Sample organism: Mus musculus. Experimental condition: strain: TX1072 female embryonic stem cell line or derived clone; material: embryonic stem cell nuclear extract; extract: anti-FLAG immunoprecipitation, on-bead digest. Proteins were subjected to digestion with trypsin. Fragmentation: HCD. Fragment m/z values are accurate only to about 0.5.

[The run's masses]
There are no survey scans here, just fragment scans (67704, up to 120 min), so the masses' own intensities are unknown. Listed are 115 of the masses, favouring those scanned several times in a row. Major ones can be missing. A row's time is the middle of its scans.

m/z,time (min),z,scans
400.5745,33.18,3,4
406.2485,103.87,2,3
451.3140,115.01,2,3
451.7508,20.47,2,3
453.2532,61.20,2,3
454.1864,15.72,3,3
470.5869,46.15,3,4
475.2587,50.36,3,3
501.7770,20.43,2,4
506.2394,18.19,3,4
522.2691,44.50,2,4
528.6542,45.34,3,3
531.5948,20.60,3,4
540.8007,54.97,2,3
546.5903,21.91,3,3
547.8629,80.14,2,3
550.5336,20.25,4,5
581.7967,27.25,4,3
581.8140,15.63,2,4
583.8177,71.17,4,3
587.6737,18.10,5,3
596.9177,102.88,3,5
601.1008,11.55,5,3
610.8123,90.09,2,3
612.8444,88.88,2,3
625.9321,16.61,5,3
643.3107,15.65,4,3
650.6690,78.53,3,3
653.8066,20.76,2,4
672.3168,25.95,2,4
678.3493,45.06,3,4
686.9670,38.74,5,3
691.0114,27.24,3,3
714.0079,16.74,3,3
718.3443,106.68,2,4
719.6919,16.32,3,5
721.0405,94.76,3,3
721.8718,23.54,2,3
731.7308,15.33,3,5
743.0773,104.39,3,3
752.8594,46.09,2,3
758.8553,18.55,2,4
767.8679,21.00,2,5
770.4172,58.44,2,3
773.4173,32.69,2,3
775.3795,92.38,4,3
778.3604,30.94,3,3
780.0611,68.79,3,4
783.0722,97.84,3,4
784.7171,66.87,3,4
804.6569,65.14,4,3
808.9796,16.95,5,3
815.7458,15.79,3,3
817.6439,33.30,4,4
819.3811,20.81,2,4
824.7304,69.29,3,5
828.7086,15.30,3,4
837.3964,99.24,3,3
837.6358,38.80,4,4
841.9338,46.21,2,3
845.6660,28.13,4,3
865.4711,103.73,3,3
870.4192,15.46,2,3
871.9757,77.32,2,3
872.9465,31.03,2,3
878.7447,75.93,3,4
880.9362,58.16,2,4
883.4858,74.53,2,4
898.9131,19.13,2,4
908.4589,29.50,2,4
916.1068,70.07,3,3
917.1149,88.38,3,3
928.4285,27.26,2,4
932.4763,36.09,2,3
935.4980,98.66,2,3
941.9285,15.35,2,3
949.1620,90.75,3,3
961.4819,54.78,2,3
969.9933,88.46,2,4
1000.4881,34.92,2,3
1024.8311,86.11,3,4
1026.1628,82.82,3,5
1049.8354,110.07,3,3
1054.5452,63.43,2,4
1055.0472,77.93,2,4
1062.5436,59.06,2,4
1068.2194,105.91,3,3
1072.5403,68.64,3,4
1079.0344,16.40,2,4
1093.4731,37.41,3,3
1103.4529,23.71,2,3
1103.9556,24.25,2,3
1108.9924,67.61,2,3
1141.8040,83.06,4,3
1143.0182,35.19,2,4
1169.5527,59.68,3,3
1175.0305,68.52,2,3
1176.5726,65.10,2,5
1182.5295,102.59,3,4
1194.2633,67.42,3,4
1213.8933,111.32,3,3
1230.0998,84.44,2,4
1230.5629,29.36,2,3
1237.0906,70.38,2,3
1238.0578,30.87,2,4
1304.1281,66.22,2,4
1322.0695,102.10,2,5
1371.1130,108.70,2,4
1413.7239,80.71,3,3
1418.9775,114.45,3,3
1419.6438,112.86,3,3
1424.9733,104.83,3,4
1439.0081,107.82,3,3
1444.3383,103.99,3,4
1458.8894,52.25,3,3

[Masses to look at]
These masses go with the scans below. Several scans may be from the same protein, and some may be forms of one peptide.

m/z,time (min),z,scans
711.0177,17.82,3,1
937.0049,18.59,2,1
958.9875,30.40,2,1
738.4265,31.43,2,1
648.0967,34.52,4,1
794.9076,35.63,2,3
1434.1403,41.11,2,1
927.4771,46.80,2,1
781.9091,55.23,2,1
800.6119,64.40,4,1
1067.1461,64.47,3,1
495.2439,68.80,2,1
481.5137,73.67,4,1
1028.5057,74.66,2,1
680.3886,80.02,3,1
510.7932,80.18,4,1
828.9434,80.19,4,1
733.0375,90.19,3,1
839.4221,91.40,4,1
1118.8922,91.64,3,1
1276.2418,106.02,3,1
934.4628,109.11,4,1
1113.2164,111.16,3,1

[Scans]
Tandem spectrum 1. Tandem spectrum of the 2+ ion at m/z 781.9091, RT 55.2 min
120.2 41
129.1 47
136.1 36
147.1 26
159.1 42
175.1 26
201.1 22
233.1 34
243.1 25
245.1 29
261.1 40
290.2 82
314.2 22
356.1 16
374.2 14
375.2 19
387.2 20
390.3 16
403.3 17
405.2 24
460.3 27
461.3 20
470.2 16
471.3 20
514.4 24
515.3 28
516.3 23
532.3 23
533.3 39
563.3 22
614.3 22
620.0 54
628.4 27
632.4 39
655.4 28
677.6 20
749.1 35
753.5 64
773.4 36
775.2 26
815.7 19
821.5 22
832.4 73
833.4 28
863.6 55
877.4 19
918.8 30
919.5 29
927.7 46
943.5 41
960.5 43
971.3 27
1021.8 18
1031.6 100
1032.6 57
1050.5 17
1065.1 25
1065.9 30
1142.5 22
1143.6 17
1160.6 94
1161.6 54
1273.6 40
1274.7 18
What it could be: {"AAFLEAQSLVQEEK": 0.99}
Protein: Coiled-coil domain containing 191 (Ccdc191, J3QQ27)
Fragment ions: y1 147.1, y3 405.2, y4 533.3, y5 632.4, y7 832.4, y8 960.5, y9 1031.6, y10 1160.6, y11 1273.6, b3 290.2, b4 403.3, b5 532.3, y1-H2O 129.1, y3-H2O 387.2, y5-H2O 614.3, a4 375.2, y4-H2O or b5-NH3 515.3, imm(F) 120.2, y7 isotope 833.4, y9 isotope 1032.6, y10 isotope 1161.6, y11 isotope 1274.7

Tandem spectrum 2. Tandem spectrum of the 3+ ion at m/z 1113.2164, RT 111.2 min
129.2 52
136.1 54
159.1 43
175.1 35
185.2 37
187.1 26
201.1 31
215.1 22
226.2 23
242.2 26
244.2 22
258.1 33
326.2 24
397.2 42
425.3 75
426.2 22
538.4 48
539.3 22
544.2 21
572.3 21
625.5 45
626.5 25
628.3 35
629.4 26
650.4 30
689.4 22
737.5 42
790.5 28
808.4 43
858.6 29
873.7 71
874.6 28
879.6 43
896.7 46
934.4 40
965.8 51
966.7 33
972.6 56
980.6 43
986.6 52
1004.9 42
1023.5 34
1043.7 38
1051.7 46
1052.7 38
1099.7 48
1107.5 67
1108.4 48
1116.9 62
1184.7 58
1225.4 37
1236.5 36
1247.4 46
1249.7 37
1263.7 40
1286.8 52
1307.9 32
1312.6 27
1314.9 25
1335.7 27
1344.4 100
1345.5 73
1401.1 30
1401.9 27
What it could be: {"(pyro)-QVDVLIDTCHGEDALPNGLDVTFEVTELRR": 0.90}
Protein: Sorting and assembly machinery component 50 homolog (Samm50, Q8BGH2)
Fragment ions: y1 175.1, y10 1249.7, y10++ 625.5, y15++ 873.7, y17++ 965.8, y18++ 1023.5, y21++ 1184.7, y21+++ 790.5, y22++ 1236.5, y23++ 1286.8, y24++ 1344.4, y24+++ 896.7, y25++ 1401.1, y25+++ 934.4, b3 326.2, b4 425.3, b5 538.4, b4 isotope 426.2, b5 isotope 539.3

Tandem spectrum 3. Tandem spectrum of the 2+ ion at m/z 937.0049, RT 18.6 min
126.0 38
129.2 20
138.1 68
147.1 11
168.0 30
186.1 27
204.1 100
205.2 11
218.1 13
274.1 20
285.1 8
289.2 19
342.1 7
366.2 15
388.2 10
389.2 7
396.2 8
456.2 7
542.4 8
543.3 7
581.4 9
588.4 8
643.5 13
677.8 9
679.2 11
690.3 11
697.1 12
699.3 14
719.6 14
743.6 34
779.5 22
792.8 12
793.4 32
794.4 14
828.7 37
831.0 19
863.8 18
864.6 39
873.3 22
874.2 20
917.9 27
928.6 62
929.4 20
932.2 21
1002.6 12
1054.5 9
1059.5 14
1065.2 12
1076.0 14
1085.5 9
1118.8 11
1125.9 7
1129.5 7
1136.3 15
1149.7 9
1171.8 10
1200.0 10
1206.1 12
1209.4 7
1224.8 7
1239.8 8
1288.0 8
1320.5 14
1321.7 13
What it could be: {"KRLAETQEEISAEVAAK": 0.99}
Protein: Putative RNA-binding protein Luc7-like 2 (Luc7l2, Q7TNC4)
Fragment ions: y1 147.1, y2 218.1, y3 289.2, y4 388.2, y6 588.4, y16++ 873.3, b2 285.1, b6 699.3, b9 1085.5, b11++ 643.5, b13++ 743.6, b15++ 828.7, y1-H2O 129.2, b5-NH3 581.4

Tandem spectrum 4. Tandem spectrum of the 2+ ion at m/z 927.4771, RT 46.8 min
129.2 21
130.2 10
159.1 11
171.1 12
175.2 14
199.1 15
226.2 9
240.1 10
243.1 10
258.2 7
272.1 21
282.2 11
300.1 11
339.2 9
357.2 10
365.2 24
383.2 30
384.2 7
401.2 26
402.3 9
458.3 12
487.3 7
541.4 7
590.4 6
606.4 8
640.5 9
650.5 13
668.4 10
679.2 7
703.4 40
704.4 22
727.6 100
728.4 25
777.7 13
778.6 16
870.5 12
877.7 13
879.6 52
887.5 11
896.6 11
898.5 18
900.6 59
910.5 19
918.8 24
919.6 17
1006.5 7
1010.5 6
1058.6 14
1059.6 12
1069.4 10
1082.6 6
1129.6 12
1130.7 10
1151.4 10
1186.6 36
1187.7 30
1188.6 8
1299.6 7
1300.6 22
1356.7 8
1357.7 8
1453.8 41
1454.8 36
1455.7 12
What it could be: {"TPTTPGLGAQNLPNGYPR": 0.99}
Protein: Fibroblast growth factor receptor substrate 2 (Frs2, Q8C180)
Fragment ions: y1 175.2, y5 606.4, y6 703.4, y9 1058.6, y10 1129.6, y11 1186.6, y12 1299.6, y13 1356.7, y13++ 679.2, y14 1453.8, y14++ 727.6, b2 199.1, b3 300.1, b4 401.2, b7 668.4, b3-H2O 282.2, b4-H2O 383.2, a2 171.1, a7 640.5, a11 1010.5, a3 or y2 272.1, y12++ or b7-H2O 650.5, p-H2O++ 918.8, b4 isotope 402.3, y6 isotope 704.4, y9 isotope 1059.6, y10 isotope 1130.7, y11 isotope 1187.7, y13 isotope 1357.7, y14 isotope 1454.8

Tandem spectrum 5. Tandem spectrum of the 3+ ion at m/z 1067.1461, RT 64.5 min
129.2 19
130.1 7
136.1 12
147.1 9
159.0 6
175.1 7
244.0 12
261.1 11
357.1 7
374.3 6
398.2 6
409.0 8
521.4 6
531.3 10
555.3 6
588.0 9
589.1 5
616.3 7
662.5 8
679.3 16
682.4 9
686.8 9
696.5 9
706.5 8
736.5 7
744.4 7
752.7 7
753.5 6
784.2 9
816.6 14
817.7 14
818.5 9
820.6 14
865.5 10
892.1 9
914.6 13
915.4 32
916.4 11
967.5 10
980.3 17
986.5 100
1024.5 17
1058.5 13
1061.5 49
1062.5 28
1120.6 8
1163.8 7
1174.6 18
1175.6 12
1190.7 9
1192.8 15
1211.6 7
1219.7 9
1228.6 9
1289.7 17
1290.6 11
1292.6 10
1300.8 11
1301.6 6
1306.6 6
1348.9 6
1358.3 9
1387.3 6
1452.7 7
What it could be: {"GADPSGDSEGHEQGFYLYDLGSTHGTFLNK": 0.99}
Protein: Solute carrier family 4 (anion exchanger), member 1, adaptor protein (Slc4a1ap, E9PX68)
Fragment ions: y1 147.1, y2 261.1, y3 374.3, y4 521.4, y6 679.3, y7 816.6, y10 1061.5, y10++ 531.3, y11 1174.6, y11++ 588.0, y13 1452.7, y17++ 967.5, y23++ 1300.8, y24++ 1358.3, y28+++ 1024.5, b2 129.2, b3 244.0, b15++ 736.5, y3-NH3 357.1, b14-H2O 1306.6, y27+++ or y9-H2O 986.5, y21++ or b23++ 1192.8, y12 or b25++ 1289.7, imm(Y) 136.1, y10 isotope 1062.5, y11 isotope 1175.6

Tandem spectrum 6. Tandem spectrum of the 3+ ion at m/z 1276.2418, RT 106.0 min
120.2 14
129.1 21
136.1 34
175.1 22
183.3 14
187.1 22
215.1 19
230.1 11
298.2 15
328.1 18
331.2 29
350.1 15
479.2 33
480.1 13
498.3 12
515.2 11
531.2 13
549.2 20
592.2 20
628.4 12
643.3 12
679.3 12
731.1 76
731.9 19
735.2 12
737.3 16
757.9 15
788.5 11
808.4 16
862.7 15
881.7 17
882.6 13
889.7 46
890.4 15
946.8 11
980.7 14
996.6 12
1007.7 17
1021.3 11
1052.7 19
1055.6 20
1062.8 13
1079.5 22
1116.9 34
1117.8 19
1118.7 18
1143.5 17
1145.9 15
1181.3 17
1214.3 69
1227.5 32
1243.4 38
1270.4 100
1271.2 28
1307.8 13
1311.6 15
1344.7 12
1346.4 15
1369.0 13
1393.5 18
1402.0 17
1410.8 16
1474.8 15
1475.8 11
What it could be: {"ADYEIASKEQDFFFELDAMDHLQSFIADCDRR with an M+1 precursor": 0.65, "ADYEIASKEQ(deam)DFFFELDAMDHLQSFIADCDRR": 0.20, "other": 0.15}
Deamidation and a 13C precursor both add about 1 Da.
Protein: Putative RNA-binding protein Luc7-like 2 (Luc7l2, Q7TNC4)
Fragment ions, assuming the first: y1 175.1, y2 331.2, y4 549.2, y6 735.2, y8++ 498.3, y12++ 731.1, y13++ 788.5, y15++ 889.7, y16++ 946.8, y22++ 1346.4, y24++ 1474.8, y28+++ 1116.9, b2 187.1, b3 350.1, b4 479.2, b5 592.2, y4-H2O 531.2, b21-H2O++ or b21-NH3++ 1243.4, imm(Y) 136.1, b4 isotope 480.1

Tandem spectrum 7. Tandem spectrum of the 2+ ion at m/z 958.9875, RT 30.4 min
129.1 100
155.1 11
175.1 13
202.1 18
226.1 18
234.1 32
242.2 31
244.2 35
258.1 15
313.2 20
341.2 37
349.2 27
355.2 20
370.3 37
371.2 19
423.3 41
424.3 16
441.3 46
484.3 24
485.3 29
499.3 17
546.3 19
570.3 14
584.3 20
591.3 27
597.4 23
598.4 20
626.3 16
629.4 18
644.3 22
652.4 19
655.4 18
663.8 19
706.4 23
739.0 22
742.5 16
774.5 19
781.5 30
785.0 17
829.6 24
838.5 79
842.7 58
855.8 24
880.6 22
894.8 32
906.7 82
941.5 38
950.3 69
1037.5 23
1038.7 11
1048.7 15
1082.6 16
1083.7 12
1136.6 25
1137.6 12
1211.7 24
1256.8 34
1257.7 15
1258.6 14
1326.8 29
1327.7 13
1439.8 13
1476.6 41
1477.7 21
What it could be: {"KIKAPQDVAMEDLEDKS": 0.99}
Protein: Uncharacterized protein C11orf98 homolog (Q9D937)
Fragment ions: y2 234.1, y3 349.2, y5 591.3, y6 706.4, y9 1037.5, y10 1136.6, y11++ 626.3, y13 1476.6, y13++ 739.0, y14++ 774.5, y15++ 838.5, y16++ 894.8, b2 242.2, b3 370.3, b4 441.3, b7 781.5, b8 880.6, b10 1082.6, b11 1211.7, b12 1326.8, b12++ 663.8, b13 1439.8, b14++ 785.0, b15++ 842.7, b16++ 906.7, y15-H2O++ 829.6, b4-H2O 423.3, p-H2O++ 950.3, y9 isotope 1038.7, b10 isotope 1083.7, y10 isotope 1137.6, b12 isotope 1327.7, y13 isotope 1477.7

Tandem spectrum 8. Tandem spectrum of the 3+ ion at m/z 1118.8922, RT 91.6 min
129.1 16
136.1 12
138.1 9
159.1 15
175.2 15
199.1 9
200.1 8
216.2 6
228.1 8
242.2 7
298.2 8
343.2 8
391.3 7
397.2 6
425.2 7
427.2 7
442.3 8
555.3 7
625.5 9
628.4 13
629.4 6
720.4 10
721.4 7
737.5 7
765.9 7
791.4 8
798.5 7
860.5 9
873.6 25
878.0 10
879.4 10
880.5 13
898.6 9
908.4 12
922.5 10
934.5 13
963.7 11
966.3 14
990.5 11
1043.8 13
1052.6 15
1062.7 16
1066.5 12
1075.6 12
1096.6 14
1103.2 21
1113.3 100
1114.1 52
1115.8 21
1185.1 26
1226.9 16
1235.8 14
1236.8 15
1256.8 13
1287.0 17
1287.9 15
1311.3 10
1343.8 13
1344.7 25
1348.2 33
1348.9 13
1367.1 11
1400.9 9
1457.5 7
Compared with scan 2, this peptide measures about 17.03 Da heavier. Shared peaks include that scan's y1, y10++, y15++, y21++, y23++, y25++ and y25+++. Moved by the same mass: that scan's b3 to 343.2, b4 to 442.3.
What it could be: {"QVDVLIDTCHGEDALPNGLDVTFEVTELRR": 0.90}
Protein: Sorting and assembly machinery component 50 homolog (Samm50, Q8BGH2)
Fragment ions: y1 175.2, y10++ 625.5, y15++ 873.6, y21++ 1185.1, y23++ 1287.0, y25++ 1400.9, y25+++ 934.5, y26++ 1457.5, b2 228.1, b3 343.2, b4 442.3, b21++ 1103.2, y3-NH3 427.2, b4-NH3 425.2, a10 1096.6, p-H2O+++ 1113.3

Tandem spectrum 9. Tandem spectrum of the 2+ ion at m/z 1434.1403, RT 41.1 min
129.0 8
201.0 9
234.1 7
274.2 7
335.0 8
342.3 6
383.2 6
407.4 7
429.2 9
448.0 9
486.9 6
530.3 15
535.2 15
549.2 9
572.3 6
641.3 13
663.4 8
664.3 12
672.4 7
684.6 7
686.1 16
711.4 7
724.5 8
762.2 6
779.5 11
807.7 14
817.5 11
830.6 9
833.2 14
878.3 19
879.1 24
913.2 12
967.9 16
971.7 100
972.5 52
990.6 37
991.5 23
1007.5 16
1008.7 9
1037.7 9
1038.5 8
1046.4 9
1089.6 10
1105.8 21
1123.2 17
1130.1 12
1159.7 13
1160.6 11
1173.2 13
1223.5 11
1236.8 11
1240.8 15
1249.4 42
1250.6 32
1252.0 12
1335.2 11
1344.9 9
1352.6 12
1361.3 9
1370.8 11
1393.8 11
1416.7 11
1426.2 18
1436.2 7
What it could be: {"DIAETESNFESPPGNNEEKDESLTSK": 0.90}
Protein: Inactive tyrosine-protein kinase PEAK1 (Peak1, Q69Z38)
Fragment ions: y2 234.1, y3 335.0, y4 448.0, y5 535.2, y6 664.3, y7 779.5, y12 1393.8, b4 429.2, b5 530.3, b9 1007.5, b11 1223.5, b25++ 1361.3, y1-H2O 129.0, y7-NH3 762.2, b6-H2O 641.3, b9-NH3 990.6, a2 201.0, b9-NH3 isotope 991.5

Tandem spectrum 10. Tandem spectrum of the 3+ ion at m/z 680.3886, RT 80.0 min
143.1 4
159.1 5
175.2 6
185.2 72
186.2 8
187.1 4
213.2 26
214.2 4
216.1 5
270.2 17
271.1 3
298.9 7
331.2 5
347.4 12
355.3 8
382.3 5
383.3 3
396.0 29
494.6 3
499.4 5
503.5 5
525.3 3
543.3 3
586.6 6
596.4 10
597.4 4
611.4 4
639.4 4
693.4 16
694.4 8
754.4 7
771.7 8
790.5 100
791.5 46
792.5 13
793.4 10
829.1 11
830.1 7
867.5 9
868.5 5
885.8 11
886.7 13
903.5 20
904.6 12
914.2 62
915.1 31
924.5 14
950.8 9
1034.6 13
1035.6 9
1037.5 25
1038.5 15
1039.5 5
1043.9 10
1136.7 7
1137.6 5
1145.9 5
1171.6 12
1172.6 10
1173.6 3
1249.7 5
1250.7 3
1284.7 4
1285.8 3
What it could be: {"LVGLDGTVIHMLPPPPVQR": 0.99}
Protein: Inactive tyrosine-protein kinase PEAK1 (Peak1, Q69Z38)
Fragment ions: y1 175.2, y4 499.4, y5 596.4, y5++ 298.9, y6 693.4, y6++ 347.4, y7 790.5, y7++ 396.0, y8 903.5, y9 1034.6, y10 1171.6, y10++ 586.6, y11 1284.7, y14++ 771.7, y15++ 829.1, y16++ 885.8, y17++ 914.2, b2 213.2, b3 270.2, b4 383.3, b10++ 503.5, b11 1136.7, b12 1249.7, a2 185.2, a4 355.3, b18-NH3++ or b18-H2O++ 924.5, y5 isotope 597.4, y6 isotope 694.4, y7 isotope 791.5, y8 isotope 904.6, y9 isotope 1035.6, b11 isotope 1137.6, y10 isotope 1172.6, b12 isotope 1250.7, y11 isotope 1285.8

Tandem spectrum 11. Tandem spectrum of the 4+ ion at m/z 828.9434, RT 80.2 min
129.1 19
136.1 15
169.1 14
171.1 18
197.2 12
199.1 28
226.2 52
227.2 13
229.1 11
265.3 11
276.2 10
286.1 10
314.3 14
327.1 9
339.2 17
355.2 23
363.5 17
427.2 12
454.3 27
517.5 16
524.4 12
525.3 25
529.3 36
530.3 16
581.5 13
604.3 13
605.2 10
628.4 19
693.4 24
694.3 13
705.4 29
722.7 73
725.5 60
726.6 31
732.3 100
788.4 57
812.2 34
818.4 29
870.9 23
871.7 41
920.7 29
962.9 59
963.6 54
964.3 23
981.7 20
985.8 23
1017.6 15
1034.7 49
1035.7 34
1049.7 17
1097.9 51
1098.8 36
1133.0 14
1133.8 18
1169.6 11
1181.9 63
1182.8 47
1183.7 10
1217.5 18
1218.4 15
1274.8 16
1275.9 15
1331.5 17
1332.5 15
What it could be: {"(ac)-ADPTPQLDAPAPQEVSSEFKKPVLPVPSAVR": 0.99}
Protein: Solute carrier family 4 (anion exchanger), member 1, adaptor protein (Slc4a1ap, E9PX68)
Fragment ions: y5 529.3, y5++ 265.3, y6 628.4, y7 725.5, y7++ 363.5, y10 1034.7, y16++ 870.9, y20++ 1097.9, y20+++ 732.3, y22++ 1181.9, y22+++ 788.4, y23++ 1217.5, y23+++ 812.2, y24++ 1274.8, y25++ 1331.5, y27+++ 962.9, b2 229.1, b4 427.2, b5 524.4, y10-NH3 1017.6, y17++ or y9-NH3 920.7, y5 isotope 530.3, y7 isotope 726.6, y10 isotope 1035.7

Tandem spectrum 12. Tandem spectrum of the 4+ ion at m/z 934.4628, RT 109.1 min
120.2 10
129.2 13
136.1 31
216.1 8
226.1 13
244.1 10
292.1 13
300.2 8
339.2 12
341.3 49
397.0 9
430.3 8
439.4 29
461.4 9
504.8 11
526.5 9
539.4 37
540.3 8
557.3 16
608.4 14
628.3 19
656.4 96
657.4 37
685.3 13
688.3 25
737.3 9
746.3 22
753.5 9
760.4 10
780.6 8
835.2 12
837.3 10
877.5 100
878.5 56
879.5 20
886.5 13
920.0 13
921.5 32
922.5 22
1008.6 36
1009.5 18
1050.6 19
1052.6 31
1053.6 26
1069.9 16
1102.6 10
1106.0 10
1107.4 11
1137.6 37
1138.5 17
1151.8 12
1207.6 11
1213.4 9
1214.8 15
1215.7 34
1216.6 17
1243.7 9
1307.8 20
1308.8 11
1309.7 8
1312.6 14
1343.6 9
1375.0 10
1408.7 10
What it could be: {"KAEEVVPPAMYQFSQYVCQQTGLEMPQLPTPPK": 0.99}
Protein: MICOS complex subunit MIC13 (Micos13, Q8R404)
Fragment ions: y2 244.1, y3 341.3, y5 539.4, y7 780.6, y8 877.5, y8++ 439.4, y9 1008.6, y9++ 504.8, y10 1137.6, y12 1307.8, y13 1408.7, b5 557.3, b6 656.4, b7 753.5, b9 921.5, b9++ 461.4, b10 1052.6, b11 1215.7, b11++ 608.4, b12 1343.6, b21++ 1214.8, y1-H2O 129.2, y2-H2O 226.1, a4 430.3, imm(F) 120.2, imm(Y) 136.1, b6 isotope 657.4, y8 isotope 878.5, b9 isotope 922.5, y9 isotope 1009.5, y10 isotope 1138.5, b11 isotope 1216.6, y12 isotope 1308.8

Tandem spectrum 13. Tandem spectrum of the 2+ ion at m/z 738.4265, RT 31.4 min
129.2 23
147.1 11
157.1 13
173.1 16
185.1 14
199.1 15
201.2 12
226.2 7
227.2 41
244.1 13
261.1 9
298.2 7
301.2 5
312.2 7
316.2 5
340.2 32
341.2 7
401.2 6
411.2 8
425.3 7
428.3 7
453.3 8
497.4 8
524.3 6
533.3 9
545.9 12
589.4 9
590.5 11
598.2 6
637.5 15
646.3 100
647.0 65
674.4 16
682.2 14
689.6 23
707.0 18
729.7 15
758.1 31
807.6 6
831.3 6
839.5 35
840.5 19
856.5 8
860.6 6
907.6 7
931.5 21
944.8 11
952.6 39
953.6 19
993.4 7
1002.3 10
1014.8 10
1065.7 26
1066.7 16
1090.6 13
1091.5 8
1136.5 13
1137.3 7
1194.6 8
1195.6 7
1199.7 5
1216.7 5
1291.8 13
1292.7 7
What it could be: {"LAPEIITATQYKK": 0.99}
Protein: Inactive tyrosine-protein kinase PEAK1 (Peak1, Q69Z38)
Fragment ions: y1 147.1, y7 839.5, y8 952.6, y9 1065.7, y9++ 533.3, y10 1194.6, y11 1291.8, y11++ 646.3, y12++ 682.2, b2 185.1, b4 411.2, b5 524.3, b6 637.5, y1-H2O 129.2, a2 157.1, p-H2O++ 729.7, y7 isotope 840.5, y8 isotope 953.6, y9 isotope 1066.7, y10 isotope 1195.6, y11 isotope 1292.7

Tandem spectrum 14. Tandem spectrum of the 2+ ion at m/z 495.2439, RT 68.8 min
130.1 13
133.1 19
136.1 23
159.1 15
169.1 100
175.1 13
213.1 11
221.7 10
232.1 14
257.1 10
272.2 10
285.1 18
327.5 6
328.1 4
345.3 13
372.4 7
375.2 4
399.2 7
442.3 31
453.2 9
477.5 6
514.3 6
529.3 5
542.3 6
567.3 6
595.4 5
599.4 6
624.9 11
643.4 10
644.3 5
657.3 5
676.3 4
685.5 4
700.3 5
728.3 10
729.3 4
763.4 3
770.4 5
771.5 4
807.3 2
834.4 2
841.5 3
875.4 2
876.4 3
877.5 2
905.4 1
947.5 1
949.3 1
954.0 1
What it could be: {"HFSVADASR": 0.80, "other": 0.20}
Protein: Ubiquitin-like protein 4A (Ubl4a, P21126), if the peptide is right
Fragment ions: y1 175.1, b2 285.1, b5 542.3, b6 657.3, b7 728.3, y8-H2O 834.4, b4-H2O 453.2, a2 257.1, a5 514.3, a7 700.3, b7 isotope 729.3

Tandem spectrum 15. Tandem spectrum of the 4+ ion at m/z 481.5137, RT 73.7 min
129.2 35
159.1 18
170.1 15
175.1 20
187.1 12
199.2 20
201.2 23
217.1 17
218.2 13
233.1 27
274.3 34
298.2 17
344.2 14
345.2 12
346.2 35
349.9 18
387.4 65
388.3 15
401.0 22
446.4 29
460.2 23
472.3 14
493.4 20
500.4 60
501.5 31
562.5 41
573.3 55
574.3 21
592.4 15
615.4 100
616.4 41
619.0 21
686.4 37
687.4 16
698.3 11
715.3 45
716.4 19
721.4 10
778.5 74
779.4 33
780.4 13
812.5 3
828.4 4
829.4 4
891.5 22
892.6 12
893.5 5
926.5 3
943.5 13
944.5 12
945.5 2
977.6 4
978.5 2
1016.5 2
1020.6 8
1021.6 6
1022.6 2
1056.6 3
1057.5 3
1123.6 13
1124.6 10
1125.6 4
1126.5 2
What it could be: {"TKDDIIICEIGEVFKAK with an M+1 precursor": 0.99}
Protein: Sorting and assembly machinery component 50 homolog (Samm50, Q8BGH2)
Fragment ions: y2 218.2, y3 346.2, y4 493.4, y5 592.4, y6 721.4, y7 778.5, y8 891.5, y8++ 446.4, y8+++ 298.2, y9 1020.6, y10 1123.6, y10++ 562.5, y11++ 619.0, b4 460.2, b5 573.3, b6 686.4, b13++ 715.3, y1-H2O 129.2, y2-NH3 201.2, b5 isotope 574.3, b6 isotope 687.4, y7 isotope 779.4, y8 isotope 892.6, y9 isotope 1021.6, y10 isotope 1124.6

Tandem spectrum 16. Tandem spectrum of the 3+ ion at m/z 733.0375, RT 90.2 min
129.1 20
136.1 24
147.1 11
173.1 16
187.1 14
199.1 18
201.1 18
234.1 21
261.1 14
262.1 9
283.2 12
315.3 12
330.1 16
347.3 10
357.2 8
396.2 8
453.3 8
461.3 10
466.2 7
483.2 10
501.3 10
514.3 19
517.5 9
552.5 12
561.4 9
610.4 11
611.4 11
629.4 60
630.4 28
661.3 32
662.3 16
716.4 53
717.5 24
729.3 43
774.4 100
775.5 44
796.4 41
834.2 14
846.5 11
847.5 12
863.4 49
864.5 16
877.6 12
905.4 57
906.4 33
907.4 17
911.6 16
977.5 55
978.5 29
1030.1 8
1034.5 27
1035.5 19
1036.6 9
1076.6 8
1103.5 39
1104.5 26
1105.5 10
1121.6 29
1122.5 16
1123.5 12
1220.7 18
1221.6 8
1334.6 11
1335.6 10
What it could be: {"RLEDFLMESVNFSPANLSK": 0.99}
Protein: HAUS augmin-like complex subunit 1 (Haus1, Q8BHX1)
Fragment ions: y1 147.1, y2 234.1, y3 347.3, y4 461.3, y6 629.4, y6++ 315.3, y7 716.4, y8 863.4, y9 977.5, y10 1076.6, b2++ 136.1, b4 514.3, b5 661.3, b6 774.4, b7 905.4, b7++ 453.3, b8 1034.5, b9 1121.6, b9++ 561.4, b10 1220.7, b11 1334.6, y8-NH3 846.5, b9-H2O 1103.5, b9-H2O++ 552.5, a1 or y1-H2O 129.1, y6 isotope 630.4, b5 isotope 662.3, y7 isotope 717.5, b6 isotope 775.5, y8 isotope 864.5, b7 isotope 906.4, y9 isotope 978.5, b8 isotope 1035.5, b9-H2O isotope 1104.5, b9 isotope 1122.5, b10 isotope 1221.6, b11 isotope 1335.6

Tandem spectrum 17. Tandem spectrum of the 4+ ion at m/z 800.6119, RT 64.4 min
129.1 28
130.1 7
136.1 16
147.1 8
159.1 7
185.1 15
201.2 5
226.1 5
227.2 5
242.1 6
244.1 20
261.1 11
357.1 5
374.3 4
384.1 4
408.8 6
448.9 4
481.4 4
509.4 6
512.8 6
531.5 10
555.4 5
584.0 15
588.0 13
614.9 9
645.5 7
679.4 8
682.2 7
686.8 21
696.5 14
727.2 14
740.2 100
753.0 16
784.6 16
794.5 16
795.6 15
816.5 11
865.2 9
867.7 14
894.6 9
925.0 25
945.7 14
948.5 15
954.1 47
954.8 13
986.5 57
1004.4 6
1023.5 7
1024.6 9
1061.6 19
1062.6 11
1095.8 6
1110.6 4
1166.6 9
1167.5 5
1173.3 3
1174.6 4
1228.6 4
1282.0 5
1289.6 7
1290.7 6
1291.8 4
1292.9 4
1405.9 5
The same neutral mass as scan 5, at another charge and at about the same time. Shared peaks include that scan's y3, y6, y7, y10, y10++, y11, y11++ and y28+++.
What it could be: {"GADPSGDSEGHEQGFYLYDLGSTHGTFLNK": 0.99}
Protein: Solute carrier family 4 (anion exchanger), member 1, adaptor protein (Slc4a1ap, E9PX68)
Fragment ions: y1 147.1, y2 261.1, y3 374.3, y6 679.4, y7 816.5, y10 1061.6, y10++ 531.5, y11 1174.6, y11++ 588.0, y12++ 645.5, y15++ 865.2, y19++ 1095.8, y23+++ 867.7, y25+++ 925.0, y26+++ 954.1, y27+++ 986.5, y28+++ 1024.6, b2 129.1, b3 244.1, b3-H2O 226.1, y13++ or b15-H2O++ 727.2, imm(Y) 136.1, y10 isotope 1062.6

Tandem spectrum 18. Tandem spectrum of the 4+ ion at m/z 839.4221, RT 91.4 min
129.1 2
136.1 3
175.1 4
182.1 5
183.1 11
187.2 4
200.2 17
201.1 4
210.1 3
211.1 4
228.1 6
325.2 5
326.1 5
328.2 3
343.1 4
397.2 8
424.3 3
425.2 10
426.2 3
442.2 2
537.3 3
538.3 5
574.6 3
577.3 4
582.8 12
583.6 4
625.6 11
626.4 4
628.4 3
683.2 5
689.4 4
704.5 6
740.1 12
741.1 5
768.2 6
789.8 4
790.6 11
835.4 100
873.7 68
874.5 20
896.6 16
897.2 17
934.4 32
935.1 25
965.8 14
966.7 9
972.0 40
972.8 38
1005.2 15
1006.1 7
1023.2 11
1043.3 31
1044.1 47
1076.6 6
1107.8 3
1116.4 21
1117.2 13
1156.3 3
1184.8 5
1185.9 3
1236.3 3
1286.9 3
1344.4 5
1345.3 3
Same neutral mass as scan 8, at another charge and at about the same time. The peaks in common include scan 8's b3, b4, y1, y10++, y15++, y21++, y23++ and y25+++.
What it could be: {"QVDVLIDTCHGEDALPNGLDVTFEVTELRR": 0.99}
Protein: Sorting and assembly machinery component 50 homolog (Samm50, Q8BGH2)
Fragment ions: y1 175.1, y10++ 625.6, y15++ 873.7, y15+++ 582.8, y17++ 965.8, y18++ 1023.2, y20++ 1116.4, y21++ 1184.8, y22++ 1236.3, y23++ 1286.9, y24++ 1344.4, y24+++ 896.6, y25+++ 934.4, y26+++ 972.0, y27+++ 1005.2, y28+++ 1043.3, b2 228.1, b3 343.1, b4 442.2, b2-H2O 210.1, b2-NH3 211.1, b3-H2O 325.2, b3-NH3 326.1, b4-H2O 424.3, b4-NH3 425.2, b5-H2O 537.3, b5-NH3 538.3, a2 200.2

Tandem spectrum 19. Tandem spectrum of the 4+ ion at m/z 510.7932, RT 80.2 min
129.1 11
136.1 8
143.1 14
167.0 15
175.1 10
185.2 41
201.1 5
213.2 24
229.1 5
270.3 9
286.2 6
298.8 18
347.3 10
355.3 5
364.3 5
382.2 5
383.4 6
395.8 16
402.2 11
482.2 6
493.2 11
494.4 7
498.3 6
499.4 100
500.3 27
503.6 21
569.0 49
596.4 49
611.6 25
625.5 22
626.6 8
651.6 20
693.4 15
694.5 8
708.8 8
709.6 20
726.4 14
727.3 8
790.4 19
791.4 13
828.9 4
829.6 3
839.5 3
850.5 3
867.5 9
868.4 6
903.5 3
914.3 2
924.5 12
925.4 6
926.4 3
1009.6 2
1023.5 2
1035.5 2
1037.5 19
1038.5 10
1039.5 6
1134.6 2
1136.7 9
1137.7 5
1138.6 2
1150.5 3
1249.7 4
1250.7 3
What it could be: {"LVGLDGTVIHMLPPPPVQR with an M+1 precursor": 0.99}
Protein: Inactive tyrosine-protein kinase PEAK1 (Peak1, Q69Z38)
Fragment ions: y1 175.1, y3 402.2, y4 499.4, y5 596.4, y5++ 298.8, y6 693.4, y6++ 347.3, y7 790.4, y7++ 395.8, y8 903.5, y15++ 828.9, y17++ 914.3, b2 213.2, b3 270.3, b4 383.4, b5 498.3, b10++ 503.6, b11 1136.7, b11++ 569.0, b12 1249.7, b12++ 625.5, y2-NH3 286.2, y4-NH3 482.2, b9-H2O 850.5, a2 185.2, a4 355.3, b18-NH3++ or b18-H2O++ 924.5, y4 isotope 500.3, y6 isotope 694.5, b11 isotope 1137.7, b12 isotope 1250.7

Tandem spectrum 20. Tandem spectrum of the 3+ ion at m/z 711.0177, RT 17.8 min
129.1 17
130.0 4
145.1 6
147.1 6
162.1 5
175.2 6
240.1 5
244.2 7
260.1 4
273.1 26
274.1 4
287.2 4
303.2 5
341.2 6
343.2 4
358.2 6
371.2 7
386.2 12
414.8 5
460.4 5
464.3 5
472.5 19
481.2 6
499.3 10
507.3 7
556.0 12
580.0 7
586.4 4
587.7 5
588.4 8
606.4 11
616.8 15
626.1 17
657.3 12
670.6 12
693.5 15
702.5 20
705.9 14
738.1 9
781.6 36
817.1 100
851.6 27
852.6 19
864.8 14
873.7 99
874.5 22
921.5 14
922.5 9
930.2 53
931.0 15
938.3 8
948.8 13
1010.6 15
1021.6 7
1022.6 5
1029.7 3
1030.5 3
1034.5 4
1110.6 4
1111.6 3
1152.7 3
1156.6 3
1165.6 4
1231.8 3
What it could be: {"SGQILASDRLNGPSESSEQR": 0.99}
Protein: Membrane-associated guanylate kinase, WW and PDZ domain-containing protein 3 (Magi3, Q9EQJ9)
Fragment ions: y1 175.2, y2 303.2, y4++ 260.1, y5 606.4, y13++ 738.1, y14++ 781.6, y15++ 817.1, y16++ 873.7, y17++ 930.2, b2 145.1, b3 273.1, b4 386.2, b5 499.3, b7 657.3, b5-H2O 481.2, a4 358.2

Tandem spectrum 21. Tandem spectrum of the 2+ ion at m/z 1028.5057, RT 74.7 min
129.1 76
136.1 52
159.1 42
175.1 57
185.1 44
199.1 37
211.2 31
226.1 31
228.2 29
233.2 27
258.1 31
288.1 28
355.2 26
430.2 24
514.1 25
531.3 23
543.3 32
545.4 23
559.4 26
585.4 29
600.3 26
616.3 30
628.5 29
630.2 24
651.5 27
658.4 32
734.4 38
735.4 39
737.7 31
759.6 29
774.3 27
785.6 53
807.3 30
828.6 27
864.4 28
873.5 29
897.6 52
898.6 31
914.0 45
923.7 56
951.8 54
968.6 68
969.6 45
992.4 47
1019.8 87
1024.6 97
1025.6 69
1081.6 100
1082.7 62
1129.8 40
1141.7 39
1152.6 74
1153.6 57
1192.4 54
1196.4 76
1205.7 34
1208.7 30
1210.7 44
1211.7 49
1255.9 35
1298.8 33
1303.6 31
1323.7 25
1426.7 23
What it could be: {"VQECAVSWAGPPGDLGAEIR with an M+1 precursor": 0.99}
Protein: Membrane-associated guanylate kinase, WW and PDZ domain-containing protein 3 (Magi3, Q9EQJ9)
Fragment ions: y1 175.1, y2 288.1, y5 545.4, y6 658.4, y10 1024.6, y11 1081.6, y12 1152.6, b2 228.2, b5 531.3, b6 630.2, b2-NH3 211.2, b5-NH3 514.1, imm(W) 159.1, y10 isotope 1025.6, y11 isotope 1082.7, y12 isotope 1153.6

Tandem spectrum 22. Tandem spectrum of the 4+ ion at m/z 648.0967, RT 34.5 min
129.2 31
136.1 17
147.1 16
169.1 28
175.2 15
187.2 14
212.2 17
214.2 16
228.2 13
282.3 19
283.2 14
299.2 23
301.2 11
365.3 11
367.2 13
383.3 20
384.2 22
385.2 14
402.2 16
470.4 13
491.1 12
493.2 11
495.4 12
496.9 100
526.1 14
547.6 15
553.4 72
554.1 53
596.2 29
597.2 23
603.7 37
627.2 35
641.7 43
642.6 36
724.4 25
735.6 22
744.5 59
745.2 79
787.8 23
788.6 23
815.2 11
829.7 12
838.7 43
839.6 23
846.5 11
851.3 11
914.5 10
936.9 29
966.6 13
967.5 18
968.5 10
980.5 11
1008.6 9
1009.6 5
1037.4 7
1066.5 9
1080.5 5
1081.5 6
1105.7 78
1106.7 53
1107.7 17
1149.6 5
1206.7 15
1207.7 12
What it could be: {"GSSSTPNSPVTSPALTPGQINAHLKK": 0.99}
Protein: Inactive tyrosine-protein kinase PEAK1 (Peak1, Q69Z38)
Fragment ions: y1 147.1, y5 596.2, y9 1008.6, y10 1105.7, y10++ 553.4, y11 1206.7, y11++ 603.7, y14++ 744.5, y14+++ 496.9, y15++ 787.8, y16++ 838.7, y18++ 936.9, y19++ 980.5, y20++ 1037.4, y21+++ 724.4, b10 914.5, y1-H2O 129.2, b3-H2O 214.2, b5-H2O 402.2, b9 or b25+++ 815.2, y9 isotope 1009.6, y10 isotope 1106.7, y11 isotope 1207.7

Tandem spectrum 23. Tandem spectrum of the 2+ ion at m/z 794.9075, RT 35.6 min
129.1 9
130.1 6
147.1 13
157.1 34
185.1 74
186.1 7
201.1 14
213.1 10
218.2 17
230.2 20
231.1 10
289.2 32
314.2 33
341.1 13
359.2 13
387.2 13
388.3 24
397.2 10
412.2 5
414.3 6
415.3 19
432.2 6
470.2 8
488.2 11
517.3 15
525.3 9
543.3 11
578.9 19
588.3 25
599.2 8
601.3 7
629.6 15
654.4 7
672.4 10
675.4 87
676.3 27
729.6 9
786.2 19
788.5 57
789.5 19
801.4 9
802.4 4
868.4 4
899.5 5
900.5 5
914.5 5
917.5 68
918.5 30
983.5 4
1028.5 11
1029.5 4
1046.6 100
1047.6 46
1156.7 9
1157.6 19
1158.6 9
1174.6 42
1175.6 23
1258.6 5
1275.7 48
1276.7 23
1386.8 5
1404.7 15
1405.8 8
Compared with scan 3, the neutral mass is about 284.19 Da lighter. Recurring here: that scan's y1, y2, y3, y4 and y6. Moved by the same mass: scan 3's b6 to 415.3 (b4 here), b9 to 801.4 (b7 here).
What it could be: {"LAETQEEISAEVAAK": 0.99}
Protein: Putative RNA-binding protein Luc7-like 2 (Luc7l2, Q7TNC4)
Fragment ions: y1 147.1, y2 218.2, y3 289.2, y4 388.3, y5 517.3, y6 588.3, y7 675.4, y8 788.5, y9 917.5, y10 1046.6, y11 1174.6, y12 1275.7, y13 1404.7, b2 185.1, b3 314.2, b4 415.3, b5 543.3, b6 672.4, b7 801.4, b8 914.5, y1-H2O 129.1, y2-NH3 201.1, y9-H2O 899.5, y10-H2O 1028.5, y11-H2O 1156.7, y11-NH3 1157.6, y11-H2O++ 578.9, y12-NH3 1258.6, y13-H2O 1386.8, y14-H2O++ 729.6, b4-H2O 397.2, b5-H2O 525.3, b6-H2O 654.4, b9-H2O 983.5, a2 157.1, a4 387.2, p-H2O++ 786.2, y7 isotope 676.3, y8 isotope 789.5, b7 isotope 802.4, y9 isotope 918.5, y10 isotope 1047.6, y11-NH3 isotope 1158.6, y11 isotope 1175.6, y12 isotope 1276.7, y13 isotope 1405.8

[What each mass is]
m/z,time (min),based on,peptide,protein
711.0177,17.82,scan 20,SGQILASDRLNGPSESSEQR,Magi3
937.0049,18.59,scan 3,KRLAETQEEISAEVAAK,Luc7l2
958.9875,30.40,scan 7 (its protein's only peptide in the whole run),KIKAPQDVAMEDLEDKS,Uncharacterized protein C11orf98 homolog (Q9D937) (rests on one peptide)
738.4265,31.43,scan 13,LAPEIITATQYKK,Peak1
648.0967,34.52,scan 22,GSSSTPNSPVTSPALTPGQINAHLKK,Peak1
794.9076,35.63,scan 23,LAETQEEISAEVAAK,Luc7l2
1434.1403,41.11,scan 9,DIAETESNFESPPGNNEEKDESLTSK,Peak1
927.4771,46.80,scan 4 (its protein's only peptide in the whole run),TPTTPGLGAQNLPNGYPR,Frs2 (rests on one peptide)
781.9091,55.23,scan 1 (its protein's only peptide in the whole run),AAFLEAQSLVQEEK,Ccdc191 (rests on one peptide)
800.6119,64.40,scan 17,GADPSGDSEGHEQGFYLYDLGSTHGTFLNK,Slc4a1ap
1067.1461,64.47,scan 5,GADPSGDSEGHEQGFYLYDLGSTHGTFLNK,Slc4a1ap
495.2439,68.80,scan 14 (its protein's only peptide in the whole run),HFSVADASR (uncertain),"Ubl4a, if the peptide is right (rests on one peptide)"
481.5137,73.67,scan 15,TKDDIIICEIGEVFKAK with an M+1 precursor,Samm50
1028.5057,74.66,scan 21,VQECAVSWAGPPGDLGAEIR with an M+1 precursor,Magi3
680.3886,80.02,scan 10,LVGLDGTVIHMLPPPPVQR,Peak1
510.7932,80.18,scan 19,LVGLDGTVIHMLPPPPVQR with an M+1 precursor,Peak1
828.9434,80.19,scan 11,(ac)-ADPTPQLDAPAPQEVSSEFKKPVLPVPSAVR,Slc4a1ap
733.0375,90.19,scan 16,RLEDFLMESVNFSPANLSK,Haus1
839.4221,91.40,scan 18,QVDVLIDTCHGEDALPNGLDVTFEVTELRR,Samm50
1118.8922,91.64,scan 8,QVDVLIDTCHGEDALPNGLDVTFEVTELRR,Samm50
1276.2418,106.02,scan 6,ADYEIASKEQDFFFELDAMDHLQSFIADCDRR with an M+1 precursor (uncertain),Luc7l2
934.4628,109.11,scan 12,KAEEVVPPAMYQFSQYVCQQTGLEMPQLPTPPK,Micos13
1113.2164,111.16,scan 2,(pyro)-QVDVLIDTCHGEDALPNGLDVTFEVTELRR,Samm50

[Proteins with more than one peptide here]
- Scans 2, 8, 15 and 18: 2 peptides of Sorting and assembly machinery component 50 homolog (Samm50, Q8BGH2). These scans cover residues 58-74 and 98-127 of its 469 residues.
- Scans 3, 6 and 23: 3 peptides of Putative RNA-binding protein Luc7-like 2 (Luc7l2, Q7TNC4). These scans cover residues 69-100 and 106-122 of its 392 residues.
- Scans 5, 11 and 17: 2 peptides of Solute carrier family 4 (anion exchanger), member 1, adaptor protein (Slc4a1ap, E9PX68). These scans cover residues 2-32 and 163-192 of its 744 residues.
- Scans 9, 10, 13, 19 and 22: 4 peptides of Inactive tyrosine-protein kinase PEAK1 (Peak1, Q69Z38). These scans cover residues 380-405, 497-522, 951-969 and 1566-1578 of its 1735 residues.
- Scans 20 and 21: 2 peptides of Membrane-associated guanylate kinase, WW and PDZ domain-containing protein 3 (Magi3, Q9EQJ9). These scans cover residues 15-34 and 547-566 of its 1476 residues.